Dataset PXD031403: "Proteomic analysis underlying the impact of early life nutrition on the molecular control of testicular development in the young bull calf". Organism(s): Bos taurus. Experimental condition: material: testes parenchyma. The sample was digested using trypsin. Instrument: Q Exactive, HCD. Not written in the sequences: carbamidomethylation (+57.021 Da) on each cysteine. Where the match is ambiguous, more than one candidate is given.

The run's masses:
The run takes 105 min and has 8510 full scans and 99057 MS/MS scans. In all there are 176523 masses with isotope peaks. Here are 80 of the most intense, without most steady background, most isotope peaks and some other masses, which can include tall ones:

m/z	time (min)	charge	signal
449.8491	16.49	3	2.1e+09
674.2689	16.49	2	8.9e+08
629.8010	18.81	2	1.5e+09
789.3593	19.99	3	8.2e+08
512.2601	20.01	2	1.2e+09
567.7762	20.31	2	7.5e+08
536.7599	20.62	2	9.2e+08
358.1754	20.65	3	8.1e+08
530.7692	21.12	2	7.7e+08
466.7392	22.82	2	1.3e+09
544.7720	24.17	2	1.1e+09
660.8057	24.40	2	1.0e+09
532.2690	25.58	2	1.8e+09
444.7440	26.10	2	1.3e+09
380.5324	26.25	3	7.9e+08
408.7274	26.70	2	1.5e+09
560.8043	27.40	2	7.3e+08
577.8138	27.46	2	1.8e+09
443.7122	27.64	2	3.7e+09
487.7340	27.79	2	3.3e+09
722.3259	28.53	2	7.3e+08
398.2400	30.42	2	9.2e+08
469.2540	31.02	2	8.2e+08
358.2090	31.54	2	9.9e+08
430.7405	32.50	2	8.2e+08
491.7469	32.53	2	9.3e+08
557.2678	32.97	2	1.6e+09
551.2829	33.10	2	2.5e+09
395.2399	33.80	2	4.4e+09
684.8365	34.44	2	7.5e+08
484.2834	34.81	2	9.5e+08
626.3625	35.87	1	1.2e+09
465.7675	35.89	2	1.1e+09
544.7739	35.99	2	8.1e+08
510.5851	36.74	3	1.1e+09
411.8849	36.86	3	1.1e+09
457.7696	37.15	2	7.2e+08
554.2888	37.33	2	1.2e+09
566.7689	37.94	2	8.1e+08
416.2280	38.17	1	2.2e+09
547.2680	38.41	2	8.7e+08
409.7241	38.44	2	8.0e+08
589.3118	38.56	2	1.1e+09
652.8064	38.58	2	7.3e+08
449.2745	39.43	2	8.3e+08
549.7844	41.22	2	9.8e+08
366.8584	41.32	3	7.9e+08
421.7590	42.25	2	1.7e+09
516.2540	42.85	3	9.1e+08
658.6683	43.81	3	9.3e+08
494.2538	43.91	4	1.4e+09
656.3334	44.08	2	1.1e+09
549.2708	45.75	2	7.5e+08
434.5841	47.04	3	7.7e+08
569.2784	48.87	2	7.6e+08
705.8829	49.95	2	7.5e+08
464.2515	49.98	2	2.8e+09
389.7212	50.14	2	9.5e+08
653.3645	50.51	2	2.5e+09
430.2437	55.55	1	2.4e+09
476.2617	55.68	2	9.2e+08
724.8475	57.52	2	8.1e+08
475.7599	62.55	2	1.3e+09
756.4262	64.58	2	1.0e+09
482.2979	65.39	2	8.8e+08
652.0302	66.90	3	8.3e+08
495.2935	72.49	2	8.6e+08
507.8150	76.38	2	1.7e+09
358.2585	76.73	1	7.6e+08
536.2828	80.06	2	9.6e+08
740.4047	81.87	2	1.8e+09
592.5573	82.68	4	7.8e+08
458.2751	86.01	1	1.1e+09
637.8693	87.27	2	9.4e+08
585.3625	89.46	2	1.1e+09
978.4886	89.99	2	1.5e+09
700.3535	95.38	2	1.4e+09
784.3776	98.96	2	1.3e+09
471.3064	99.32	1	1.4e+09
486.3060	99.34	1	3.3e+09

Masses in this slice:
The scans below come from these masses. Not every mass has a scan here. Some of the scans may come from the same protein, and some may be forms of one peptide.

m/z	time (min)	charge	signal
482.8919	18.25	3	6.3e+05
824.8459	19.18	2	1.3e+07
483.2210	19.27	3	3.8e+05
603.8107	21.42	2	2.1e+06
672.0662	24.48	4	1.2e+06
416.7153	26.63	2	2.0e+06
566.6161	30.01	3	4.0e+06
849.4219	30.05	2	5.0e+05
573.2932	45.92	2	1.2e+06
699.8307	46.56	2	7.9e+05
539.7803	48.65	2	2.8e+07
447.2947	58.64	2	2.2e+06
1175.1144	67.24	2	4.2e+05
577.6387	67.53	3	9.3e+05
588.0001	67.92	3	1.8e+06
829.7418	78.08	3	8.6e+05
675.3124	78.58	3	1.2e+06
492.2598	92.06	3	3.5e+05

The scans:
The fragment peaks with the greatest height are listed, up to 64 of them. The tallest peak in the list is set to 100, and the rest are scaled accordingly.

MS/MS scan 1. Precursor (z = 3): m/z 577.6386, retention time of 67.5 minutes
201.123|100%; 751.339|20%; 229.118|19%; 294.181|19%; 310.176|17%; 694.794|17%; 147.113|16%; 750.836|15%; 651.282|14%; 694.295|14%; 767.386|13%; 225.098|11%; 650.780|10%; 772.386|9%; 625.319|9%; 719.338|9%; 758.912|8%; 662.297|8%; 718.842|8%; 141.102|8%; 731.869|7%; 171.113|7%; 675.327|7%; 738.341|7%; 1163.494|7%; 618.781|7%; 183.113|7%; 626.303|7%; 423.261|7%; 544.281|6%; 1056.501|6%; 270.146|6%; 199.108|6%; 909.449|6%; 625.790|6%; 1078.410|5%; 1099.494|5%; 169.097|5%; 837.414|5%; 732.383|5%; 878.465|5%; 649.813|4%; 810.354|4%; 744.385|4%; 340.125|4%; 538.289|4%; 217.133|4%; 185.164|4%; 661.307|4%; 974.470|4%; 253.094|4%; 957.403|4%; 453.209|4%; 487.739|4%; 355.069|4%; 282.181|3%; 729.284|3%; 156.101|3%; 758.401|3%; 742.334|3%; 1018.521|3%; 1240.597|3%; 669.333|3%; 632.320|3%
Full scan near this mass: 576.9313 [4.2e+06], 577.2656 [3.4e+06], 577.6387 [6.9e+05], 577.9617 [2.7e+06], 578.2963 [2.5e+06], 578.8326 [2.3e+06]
Peak annotations:
mz,ion
147.113,y1
1018.521,y9
Call: IQEQLTPSQMVSLEK 60%
Probably mixed in: DLISHDEM[Oxidation]FSDIYK (3+), giving b2 229.118, y2 310.176, y3 423.261, y4 538.289, y5 625.319, y6 772.386, b8 957.403, y9 1163.494

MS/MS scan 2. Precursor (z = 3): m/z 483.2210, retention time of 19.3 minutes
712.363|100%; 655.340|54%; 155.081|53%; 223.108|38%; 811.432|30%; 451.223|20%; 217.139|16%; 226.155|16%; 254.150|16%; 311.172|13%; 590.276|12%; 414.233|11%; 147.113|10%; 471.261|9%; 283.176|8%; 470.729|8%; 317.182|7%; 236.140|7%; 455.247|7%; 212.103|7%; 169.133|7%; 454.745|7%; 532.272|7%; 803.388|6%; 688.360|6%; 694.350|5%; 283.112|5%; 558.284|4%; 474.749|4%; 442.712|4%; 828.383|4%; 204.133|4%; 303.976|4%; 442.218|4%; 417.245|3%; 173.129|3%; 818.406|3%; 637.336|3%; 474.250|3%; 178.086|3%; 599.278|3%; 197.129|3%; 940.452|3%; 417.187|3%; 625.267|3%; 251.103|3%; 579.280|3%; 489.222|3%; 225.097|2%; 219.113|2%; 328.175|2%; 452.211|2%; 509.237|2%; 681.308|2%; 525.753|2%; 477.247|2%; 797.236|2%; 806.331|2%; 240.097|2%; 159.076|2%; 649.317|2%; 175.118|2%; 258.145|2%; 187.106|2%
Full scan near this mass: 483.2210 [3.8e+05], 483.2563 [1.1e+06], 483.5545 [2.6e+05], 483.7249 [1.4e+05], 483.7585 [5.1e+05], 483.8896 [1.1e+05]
Peak annotations:
mz,ion
147.113,y1
417.245,y4
532.272,y5
688.360,y7
803.388,y8
940.452,y9
470.729,y9^2
599.278,y11^2
251.103,b2
525.753,y10-18^2
590.276,y11-18^2
223.108,a2
Call: SYEQHN[Deamidated]GVDGNVK 80%

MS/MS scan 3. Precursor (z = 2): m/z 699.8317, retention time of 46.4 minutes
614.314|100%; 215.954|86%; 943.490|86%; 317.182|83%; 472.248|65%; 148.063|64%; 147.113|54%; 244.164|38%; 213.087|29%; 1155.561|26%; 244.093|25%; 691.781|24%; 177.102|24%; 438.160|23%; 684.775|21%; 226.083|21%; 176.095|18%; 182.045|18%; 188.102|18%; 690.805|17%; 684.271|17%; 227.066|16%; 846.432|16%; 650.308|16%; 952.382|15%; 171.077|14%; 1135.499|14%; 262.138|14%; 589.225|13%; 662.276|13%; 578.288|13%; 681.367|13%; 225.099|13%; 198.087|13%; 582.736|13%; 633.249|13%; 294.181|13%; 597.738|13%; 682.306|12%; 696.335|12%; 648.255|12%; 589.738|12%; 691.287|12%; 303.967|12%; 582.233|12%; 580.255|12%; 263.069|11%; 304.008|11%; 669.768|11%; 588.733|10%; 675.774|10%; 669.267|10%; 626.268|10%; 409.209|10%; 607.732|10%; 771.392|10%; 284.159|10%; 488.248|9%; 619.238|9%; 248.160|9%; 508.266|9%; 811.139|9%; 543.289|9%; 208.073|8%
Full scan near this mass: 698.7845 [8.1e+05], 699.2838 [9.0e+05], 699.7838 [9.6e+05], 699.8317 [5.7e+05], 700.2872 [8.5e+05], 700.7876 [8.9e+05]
Peak annotations:
mz,ion
147.113,y1
248.160,y2
650.308,y5
846.432,y7
943.490,y8
472.248,y8^2
1155.561,y10
578.288,y10^2
244.093,b2
226.083,b2-18
227.066,b2-17
438.160,b4-18
633.249,b6-17
294.181,int(PPV)
409.209,int(DPPV)
696.335,int(PPVWSE)
Call: QDPDPPVWSETK 99%

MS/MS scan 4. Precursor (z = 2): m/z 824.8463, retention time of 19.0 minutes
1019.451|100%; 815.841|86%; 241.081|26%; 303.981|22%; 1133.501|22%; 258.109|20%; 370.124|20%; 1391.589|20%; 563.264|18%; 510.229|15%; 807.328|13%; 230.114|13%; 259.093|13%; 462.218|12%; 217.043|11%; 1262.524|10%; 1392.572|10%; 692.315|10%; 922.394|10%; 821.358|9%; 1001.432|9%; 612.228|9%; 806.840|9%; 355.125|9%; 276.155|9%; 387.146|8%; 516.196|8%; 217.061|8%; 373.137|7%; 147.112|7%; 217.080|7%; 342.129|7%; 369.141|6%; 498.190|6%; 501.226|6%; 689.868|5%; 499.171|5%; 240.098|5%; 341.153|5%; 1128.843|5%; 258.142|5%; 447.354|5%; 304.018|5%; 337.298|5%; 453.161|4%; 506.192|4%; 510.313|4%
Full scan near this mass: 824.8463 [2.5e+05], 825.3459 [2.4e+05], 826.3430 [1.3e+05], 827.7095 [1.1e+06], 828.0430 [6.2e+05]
Peak annotations:
mz,ion
147.112,y1
276.155,y2
462.218,y4
563.264,y5
692.315,y6
821.358,y7
922.394,y8
1019.451,y9
510.229,y9^2
1133.501,y10
1262.524,y11
1391.589,y12
258.109,b2
387.146,b3
516.196,b4
258.142,y2-18
1001.432,y9-18
501.226,y9-18^2
240.098,b2-18
241.081,b2-17
369.141,b3-18
370.124,b3-17
498.190,b4-18
499.171,b4-17
612.228,b5-18
230.114,a2
815.841,prec-18^2
259.093,int(EE)
355.125,int(EEN-18)
373.137,int(EEN)
Call: QEEENPTEETGEEK 99%

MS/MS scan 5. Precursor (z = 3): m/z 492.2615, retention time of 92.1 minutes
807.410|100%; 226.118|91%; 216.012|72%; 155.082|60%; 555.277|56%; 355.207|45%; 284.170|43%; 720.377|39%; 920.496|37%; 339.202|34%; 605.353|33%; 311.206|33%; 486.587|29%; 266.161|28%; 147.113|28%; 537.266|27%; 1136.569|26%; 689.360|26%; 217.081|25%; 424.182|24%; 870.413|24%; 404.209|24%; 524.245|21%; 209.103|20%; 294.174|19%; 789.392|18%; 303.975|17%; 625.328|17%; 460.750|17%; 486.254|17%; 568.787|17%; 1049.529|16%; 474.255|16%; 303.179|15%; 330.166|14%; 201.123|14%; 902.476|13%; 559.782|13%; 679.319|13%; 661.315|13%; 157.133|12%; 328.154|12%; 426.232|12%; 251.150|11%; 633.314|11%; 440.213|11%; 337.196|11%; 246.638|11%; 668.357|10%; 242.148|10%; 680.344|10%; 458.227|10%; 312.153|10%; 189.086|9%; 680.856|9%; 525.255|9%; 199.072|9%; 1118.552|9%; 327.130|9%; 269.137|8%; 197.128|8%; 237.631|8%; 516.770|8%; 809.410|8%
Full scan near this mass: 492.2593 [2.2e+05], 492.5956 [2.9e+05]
Peak annotations: none made
Call: no peptide assigned

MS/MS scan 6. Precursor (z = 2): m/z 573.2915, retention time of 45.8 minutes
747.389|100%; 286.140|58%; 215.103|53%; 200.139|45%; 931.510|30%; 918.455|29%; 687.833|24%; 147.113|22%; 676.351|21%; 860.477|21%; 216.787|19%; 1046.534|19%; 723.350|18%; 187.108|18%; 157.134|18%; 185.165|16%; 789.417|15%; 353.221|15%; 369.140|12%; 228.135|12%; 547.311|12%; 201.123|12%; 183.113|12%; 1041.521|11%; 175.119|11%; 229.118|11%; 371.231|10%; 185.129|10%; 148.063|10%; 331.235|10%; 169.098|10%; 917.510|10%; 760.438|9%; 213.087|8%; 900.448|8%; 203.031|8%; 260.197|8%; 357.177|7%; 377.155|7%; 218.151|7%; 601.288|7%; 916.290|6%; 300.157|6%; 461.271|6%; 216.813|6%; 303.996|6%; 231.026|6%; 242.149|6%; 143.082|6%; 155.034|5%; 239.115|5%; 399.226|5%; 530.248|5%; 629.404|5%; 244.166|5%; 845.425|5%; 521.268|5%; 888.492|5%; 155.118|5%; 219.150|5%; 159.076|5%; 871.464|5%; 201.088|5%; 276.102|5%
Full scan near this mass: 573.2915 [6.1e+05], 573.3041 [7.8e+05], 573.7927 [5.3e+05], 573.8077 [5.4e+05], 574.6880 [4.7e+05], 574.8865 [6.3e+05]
Peak annotations:
mz,ion
147.113,y1
260.197,y2
461.271,y4
789.417,y7
918.455,y8
228.135,b2
357.177,b3
900.448,y8-18
200.139,a2
Call: NLENDVNSLK 98%
Probably mixed in: VDAIAETDLAK (2+), giving b2 215.103, y2 218.151, b3 286.140, y3 331.235, b4 399.226, y5 547.311, y6 676.351, y7 747.389, y8 860.477, y9 931.510, y10 1046.534

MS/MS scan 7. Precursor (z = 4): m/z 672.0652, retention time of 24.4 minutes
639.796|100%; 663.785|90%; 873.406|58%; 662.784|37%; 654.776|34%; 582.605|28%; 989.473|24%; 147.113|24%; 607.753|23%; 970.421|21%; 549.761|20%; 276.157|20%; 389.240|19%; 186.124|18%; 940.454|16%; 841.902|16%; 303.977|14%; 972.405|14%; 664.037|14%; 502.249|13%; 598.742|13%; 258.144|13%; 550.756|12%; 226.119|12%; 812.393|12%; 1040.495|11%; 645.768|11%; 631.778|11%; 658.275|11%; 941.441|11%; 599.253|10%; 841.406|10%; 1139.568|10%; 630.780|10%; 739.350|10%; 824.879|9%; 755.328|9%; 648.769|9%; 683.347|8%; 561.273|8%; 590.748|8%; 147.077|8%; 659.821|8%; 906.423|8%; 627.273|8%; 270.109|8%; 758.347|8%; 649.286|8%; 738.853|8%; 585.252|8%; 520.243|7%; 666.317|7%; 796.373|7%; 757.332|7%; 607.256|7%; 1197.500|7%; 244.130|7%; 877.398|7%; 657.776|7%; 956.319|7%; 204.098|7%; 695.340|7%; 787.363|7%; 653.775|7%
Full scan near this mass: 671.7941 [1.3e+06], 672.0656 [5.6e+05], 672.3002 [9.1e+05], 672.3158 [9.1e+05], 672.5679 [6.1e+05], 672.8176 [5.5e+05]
Peak annotations:
mz,ion
147.113,y1
520.243,y4
649.286,y5
989.473,y8
659.821,y11^2
695.340,y12^2
738.853,y13^2
796.373,y14^2
824.879,y15^2
873.406,y16^2
582.605,y16^3
186.124,b2
683.347,b7
812.393,b8
940.454,b9
841.406,y16-64^2
666.317,b7-17
639.796,b13-18^2
270.109,int(PGD)
627.273,int(PNTGQE)
739.350,y13^2 iso1
841.902,y16-64^2 iso1
Call: GKPNTGQEQPGDSATEVPSREPEM[Oxidation]K 98%

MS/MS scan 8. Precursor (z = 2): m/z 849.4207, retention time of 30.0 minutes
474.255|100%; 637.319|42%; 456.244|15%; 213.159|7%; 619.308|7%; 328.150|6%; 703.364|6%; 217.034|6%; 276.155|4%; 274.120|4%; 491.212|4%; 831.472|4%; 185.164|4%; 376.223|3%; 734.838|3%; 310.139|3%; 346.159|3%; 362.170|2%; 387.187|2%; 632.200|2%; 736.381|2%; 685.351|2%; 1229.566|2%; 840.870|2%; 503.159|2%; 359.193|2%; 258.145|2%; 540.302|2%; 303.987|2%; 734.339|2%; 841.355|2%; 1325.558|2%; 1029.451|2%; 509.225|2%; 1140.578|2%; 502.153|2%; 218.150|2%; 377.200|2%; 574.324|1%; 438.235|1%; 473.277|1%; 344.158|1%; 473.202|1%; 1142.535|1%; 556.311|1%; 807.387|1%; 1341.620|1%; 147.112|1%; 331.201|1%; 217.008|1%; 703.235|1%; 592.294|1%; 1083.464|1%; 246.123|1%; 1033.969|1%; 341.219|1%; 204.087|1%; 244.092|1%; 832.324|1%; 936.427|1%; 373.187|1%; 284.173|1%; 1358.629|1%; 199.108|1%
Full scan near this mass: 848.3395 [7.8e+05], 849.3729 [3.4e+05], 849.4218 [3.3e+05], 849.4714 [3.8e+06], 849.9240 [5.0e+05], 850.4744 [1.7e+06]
Peak annotations:
mz,ion
147.112,y1
284.173,y2
1029.451,y8
1142.535,y9
1229.566,y10
213.159,b2
341.219,b3
556.311,b5
734.339,y12-18^2
734.838,y12-17^2
185.164,a2
Call: VIQQSLEQEETEHK 90%

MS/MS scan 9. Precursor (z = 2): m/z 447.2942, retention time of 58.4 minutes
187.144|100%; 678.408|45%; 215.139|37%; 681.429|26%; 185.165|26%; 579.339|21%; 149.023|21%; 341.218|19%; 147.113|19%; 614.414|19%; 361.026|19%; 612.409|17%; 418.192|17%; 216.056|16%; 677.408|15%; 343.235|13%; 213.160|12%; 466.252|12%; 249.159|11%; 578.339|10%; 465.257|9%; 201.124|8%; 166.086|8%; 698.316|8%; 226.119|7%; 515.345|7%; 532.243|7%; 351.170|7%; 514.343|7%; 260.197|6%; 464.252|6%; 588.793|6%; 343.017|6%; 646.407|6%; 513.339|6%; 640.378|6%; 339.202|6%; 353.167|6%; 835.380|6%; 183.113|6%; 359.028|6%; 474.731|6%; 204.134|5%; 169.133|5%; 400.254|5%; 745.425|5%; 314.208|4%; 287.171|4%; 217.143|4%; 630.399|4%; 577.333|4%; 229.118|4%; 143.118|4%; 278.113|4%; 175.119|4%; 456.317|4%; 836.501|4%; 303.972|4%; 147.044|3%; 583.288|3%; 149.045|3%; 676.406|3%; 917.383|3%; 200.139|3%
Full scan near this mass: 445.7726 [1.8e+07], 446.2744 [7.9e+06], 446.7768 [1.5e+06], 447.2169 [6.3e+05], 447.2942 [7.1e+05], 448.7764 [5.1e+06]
Peak annotations:
mz,ion
147.113,y1
343.235,y3
456.317,y4
681.429,y6
341.218,y6^2
213.160,b2
630.399,b6-18
185.165,a2
Call: VLPQIPVK 50%
Probably mixed in: TLVLLM[Oxidation]GK (2+), giving y2 204.134, b2 215.139, b3 314.208, y3 351.170, y4 464.252, y5 577.333, y6 676.406

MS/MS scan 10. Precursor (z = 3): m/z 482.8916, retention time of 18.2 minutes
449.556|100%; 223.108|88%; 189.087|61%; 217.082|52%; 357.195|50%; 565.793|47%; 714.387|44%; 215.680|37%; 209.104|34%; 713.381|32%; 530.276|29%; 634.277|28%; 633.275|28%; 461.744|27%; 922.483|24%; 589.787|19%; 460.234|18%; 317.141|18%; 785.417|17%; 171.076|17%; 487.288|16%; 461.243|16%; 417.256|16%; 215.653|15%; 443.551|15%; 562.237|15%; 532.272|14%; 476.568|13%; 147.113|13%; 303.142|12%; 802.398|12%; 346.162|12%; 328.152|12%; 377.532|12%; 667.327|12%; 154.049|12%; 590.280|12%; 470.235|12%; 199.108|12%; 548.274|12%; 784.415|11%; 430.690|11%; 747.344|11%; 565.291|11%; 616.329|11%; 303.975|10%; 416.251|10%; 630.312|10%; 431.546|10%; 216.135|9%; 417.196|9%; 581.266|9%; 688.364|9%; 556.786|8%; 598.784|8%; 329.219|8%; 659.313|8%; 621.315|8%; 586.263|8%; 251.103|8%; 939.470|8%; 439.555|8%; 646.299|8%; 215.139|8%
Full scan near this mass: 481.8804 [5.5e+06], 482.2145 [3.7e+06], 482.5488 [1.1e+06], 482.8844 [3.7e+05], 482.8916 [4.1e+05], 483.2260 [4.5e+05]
Peak annotations:
mz,ion
147.113,y1
532.272,y5
688.364,y7
802.398,y8
939.470,y9
470.235,y9^2
598.784,y11^2
251.103,b2
589.787,y11-18^2
590.280,y11-17^2
223.108,a2
Call: SYEQHNGVDGNVK 99%

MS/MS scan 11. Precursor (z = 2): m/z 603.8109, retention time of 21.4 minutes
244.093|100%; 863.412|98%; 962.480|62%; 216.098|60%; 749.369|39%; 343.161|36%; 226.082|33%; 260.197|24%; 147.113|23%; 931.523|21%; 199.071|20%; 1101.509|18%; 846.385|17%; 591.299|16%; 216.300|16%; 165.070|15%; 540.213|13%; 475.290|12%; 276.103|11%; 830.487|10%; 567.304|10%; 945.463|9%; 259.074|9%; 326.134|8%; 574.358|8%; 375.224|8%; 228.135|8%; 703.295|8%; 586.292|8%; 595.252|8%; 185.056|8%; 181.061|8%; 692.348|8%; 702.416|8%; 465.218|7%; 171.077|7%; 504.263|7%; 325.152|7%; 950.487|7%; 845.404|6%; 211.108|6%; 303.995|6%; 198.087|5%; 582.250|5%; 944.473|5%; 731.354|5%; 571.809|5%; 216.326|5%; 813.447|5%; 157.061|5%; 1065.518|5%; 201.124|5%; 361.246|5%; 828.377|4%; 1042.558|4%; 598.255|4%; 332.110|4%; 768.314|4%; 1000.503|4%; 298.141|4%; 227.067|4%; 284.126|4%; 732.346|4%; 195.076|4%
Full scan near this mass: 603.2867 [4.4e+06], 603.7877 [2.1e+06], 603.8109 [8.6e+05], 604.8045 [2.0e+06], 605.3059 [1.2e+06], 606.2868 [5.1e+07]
Peak annotations:
mz,ion
147.113,y1
260.197,y2
361.246,y3
475.290,y4
574.358,y5
702.416,y6
830.487,y7
931.523,y8
276.103,b2
732.346,b6
846.385,b7
813.447,y7-17
1042.558,y9-17
259.074,b2-17
828.377,b7-18
Call: M[Oxidation]QTQQVNTLK 99%

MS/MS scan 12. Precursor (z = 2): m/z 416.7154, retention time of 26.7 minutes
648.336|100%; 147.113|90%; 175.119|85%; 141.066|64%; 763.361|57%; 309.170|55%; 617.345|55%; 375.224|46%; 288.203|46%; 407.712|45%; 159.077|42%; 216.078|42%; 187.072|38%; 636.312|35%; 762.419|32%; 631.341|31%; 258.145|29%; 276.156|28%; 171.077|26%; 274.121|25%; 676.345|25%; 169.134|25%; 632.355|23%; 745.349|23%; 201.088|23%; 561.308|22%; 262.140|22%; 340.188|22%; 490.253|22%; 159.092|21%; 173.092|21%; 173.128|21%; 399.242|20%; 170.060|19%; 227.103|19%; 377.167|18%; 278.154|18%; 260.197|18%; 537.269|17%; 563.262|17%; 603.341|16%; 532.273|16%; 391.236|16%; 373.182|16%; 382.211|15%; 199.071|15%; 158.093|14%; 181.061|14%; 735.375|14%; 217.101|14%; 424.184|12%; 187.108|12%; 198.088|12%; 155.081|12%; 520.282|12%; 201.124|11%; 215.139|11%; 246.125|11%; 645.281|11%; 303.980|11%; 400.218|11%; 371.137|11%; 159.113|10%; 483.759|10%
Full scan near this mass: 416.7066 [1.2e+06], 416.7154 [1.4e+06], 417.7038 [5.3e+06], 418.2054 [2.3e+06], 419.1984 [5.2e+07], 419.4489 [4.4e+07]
Peak annotations:
mz,ion
147.113,y1
278.154,y2
391.236,y3
520.282,y4
309.170,y5^2
198.088,b2-18
199.071,b2-17
424.184,b4-18
537.269,b5-18
407.712,prec-18^2
340.188,int(PEL)
Call: QSPELMK 99%

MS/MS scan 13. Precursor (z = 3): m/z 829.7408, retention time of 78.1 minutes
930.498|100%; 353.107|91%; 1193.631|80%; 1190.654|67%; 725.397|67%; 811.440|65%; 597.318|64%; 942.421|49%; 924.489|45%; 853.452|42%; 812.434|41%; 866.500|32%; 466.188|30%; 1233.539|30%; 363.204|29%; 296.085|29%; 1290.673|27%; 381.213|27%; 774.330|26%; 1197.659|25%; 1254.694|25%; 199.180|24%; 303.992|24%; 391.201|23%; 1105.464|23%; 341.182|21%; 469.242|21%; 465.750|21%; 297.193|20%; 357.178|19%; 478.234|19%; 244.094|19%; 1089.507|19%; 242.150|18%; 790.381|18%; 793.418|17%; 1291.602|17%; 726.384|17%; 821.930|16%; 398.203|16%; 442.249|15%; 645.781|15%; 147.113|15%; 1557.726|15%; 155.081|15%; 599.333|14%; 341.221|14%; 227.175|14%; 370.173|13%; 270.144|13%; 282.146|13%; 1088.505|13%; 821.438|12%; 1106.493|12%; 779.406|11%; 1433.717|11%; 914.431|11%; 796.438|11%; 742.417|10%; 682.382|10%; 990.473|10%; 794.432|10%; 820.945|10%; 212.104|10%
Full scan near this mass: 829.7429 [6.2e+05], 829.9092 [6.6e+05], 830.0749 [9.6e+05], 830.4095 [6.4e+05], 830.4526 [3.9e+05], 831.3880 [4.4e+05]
Peak annotations:
mz,ion
147.113,y1
391.201,y3
478.234,y4
930.498,y8
465.750,y8^2
1197.659,y11
599.333,y11^2
1254.694,y12
774.330,b6
942.421,b8
1105.464,b9
1233.539,b10
645.781,b11^2
1557.726,b14
866.500,y8-64
212.104,int(GPG)
270.144,int(TPA)
Call: EREEETPAYQGPGIPELLSPM[Oxidation]K 90%

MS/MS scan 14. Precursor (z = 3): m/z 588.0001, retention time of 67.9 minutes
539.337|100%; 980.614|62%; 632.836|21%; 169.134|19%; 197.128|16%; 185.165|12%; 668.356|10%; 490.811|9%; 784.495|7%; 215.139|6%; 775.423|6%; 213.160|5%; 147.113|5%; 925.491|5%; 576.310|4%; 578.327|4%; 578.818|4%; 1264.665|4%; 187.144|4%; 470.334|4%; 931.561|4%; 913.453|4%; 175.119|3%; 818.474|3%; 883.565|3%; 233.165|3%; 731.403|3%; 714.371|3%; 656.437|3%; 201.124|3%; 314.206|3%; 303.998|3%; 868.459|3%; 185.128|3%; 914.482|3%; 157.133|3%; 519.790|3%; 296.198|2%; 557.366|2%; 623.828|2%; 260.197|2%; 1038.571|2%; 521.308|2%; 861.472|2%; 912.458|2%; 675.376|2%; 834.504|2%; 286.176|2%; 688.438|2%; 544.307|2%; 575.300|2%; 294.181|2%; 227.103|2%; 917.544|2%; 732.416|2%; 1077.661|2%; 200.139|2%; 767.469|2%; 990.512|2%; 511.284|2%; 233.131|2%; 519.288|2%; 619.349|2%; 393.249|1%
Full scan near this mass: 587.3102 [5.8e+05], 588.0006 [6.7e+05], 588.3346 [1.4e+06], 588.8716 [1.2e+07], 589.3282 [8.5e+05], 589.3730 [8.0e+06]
Peak annotations:
mz,ion
175.119,y1
731.403,y6
868.459,y7
925.491,y8
1038.571,y9
519.790,y9^2
1264.665,y11
632.836,y11^2
668.356,y12^2
775.423,y14^2
213.160,b2
314.206,b3
714.371,y6-17
575.300,y10-18^2
623.828,y11-18^2
296.198,b3-18
185.165,a2
286.176,int(TLA)
Call: IVTLAPELGHSQEVIR 99%
Probably mixed in: VPPVQVSPLIK (2+), giving y1 147.113, b2 197.128, y2 260.197, b3 294.181, b4 393.249, y4 470.334, b5 521.308, y5 557.366, y6 656.437, y7 784.495, y8 883.565, b9 917.544, y9 980.614, y10 1077.661

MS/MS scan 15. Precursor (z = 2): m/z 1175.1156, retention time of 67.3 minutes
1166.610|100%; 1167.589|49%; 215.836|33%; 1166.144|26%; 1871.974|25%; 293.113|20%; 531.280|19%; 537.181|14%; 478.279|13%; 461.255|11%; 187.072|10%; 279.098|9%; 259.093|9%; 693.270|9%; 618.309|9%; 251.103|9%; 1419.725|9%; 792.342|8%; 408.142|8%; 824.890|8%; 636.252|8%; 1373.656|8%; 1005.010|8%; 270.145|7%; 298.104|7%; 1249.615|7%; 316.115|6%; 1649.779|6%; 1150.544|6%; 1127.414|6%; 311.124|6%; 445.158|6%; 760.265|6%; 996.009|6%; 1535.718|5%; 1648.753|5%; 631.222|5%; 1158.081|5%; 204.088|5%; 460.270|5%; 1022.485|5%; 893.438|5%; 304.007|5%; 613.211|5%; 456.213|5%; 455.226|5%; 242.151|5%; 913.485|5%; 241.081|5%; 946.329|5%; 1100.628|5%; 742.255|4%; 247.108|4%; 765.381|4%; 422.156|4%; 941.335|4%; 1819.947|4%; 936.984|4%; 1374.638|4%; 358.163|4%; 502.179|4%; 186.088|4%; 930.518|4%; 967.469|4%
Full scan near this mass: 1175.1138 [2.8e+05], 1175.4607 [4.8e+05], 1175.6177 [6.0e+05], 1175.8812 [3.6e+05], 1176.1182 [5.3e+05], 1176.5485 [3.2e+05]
Peak annotations:
mz,ion
531.280,y5
618.309,y6
765.381,y7
893.438,y8
1022.485,y9
1150.544,y10
1249.615,y11
1419.725,y13
1871.974,y17
1005.010,y18^2
478.279,b4
930.518,b8
1100.628,b10
996.009,y18-18^2
460.270,b4-18
461.255,b4-17
913.485,b8-17
1166.610,prec-17^2
Call: QVIHPNQIAVVQEQFSPSAEK 99%

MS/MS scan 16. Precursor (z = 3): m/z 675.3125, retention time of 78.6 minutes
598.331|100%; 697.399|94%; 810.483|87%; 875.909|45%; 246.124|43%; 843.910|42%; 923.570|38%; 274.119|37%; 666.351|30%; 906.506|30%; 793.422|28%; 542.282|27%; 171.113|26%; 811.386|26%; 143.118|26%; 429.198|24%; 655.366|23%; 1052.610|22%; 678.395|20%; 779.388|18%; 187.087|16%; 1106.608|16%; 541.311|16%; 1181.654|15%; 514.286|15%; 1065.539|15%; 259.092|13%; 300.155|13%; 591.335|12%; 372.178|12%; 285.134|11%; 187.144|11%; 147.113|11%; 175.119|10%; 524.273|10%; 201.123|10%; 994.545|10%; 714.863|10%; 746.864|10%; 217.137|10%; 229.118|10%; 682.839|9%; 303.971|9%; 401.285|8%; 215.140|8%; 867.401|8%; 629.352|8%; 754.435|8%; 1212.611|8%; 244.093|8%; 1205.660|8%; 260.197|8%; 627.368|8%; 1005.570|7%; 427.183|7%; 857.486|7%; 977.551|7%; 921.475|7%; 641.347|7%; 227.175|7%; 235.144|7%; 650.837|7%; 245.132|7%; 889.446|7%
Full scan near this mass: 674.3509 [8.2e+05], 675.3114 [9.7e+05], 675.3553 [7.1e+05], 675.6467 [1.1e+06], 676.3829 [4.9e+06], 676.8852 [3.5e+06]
Peak annotations:
mz,ion
175.119,y1
401.285,y3
682.839,y11^2
746.864,y12^2
811.386,y13^2
875.909,y14^2
274.119,b2
650.837,y11-64^2
714.863,y12-64^2
779.388,y13-64^2
843.910,y14-64^2
867.401,y14-17^2
246.124,a2
Call: SWEEQM[Oxidation]MEVGREDLIR 50% or SWEEQMM[Oxidation]EVGREDLIR 40%
These differ only in where the modification sits.

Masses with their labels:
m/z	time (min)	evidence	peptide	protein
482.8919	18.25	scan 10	SYEQHNGVDGNVK	MTA1
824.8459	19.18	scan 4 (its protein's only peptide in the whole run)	QEEENPTEETGEEK	ENSA (rests on one peptide)
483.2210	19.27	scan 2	SYEQHN[Deamidated]GVDGNVK (uncertain)	MTA1, if the peptide is right
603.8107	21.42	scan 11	M[Oxidation]QTQQVNTLK	ROCK2
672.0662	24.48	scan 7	GKPNTGQEQPGDSATEVPSREPEM[Oxidation]K	OS9
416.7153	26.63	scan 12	QSPELMK	OS9
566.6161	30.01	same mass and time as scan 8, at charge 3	VIQQSLEQEETEHK	ROCK2
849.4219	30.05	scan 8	VIQQSLEQEETEHK	ROCK2
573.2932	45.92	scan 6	NLENDVNSLK	ROCK2
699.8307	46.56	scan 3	QDPDPPVWSETK	OS9
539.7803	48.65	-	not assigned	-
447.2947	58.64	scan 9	VLPQIPVK (uncertain)	AMDHD2, if the peptide is right
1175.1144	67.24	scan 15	QVIHPNQIAVVQEQFSPSAEK	CLYBL
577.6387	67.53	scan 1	IQEQLTPSQMVSLEK (uncertain)	TFAM, if the peptide is right
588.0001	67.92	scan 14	IVTLAPELGHSQEVIR	AMDHD2
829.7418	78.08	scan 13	EREEETPAYQGPGIPELLSPM[Oxidation]K	OS9
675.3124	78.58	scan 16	SWEEQM[Oxidation]MEVGREDLIR (site uncertain)	TFAM
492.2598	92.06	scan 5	not assigned	-

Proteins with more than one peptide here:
- Scans 3, 7, 12 and 13: 4 peptides of Protein OS-9 (OS9, Q3MHX6). These scans cover residues 85-106, 277-288, 379-403 and 508-514 of its 667 residues.
- Scans 6, 8 and 11: 3 peptides of Rho-associated protein kinase 2 (ROCK2, Q28021). These scans cover residues 528-537, 696-709 and 812-821 of its 1388 residues.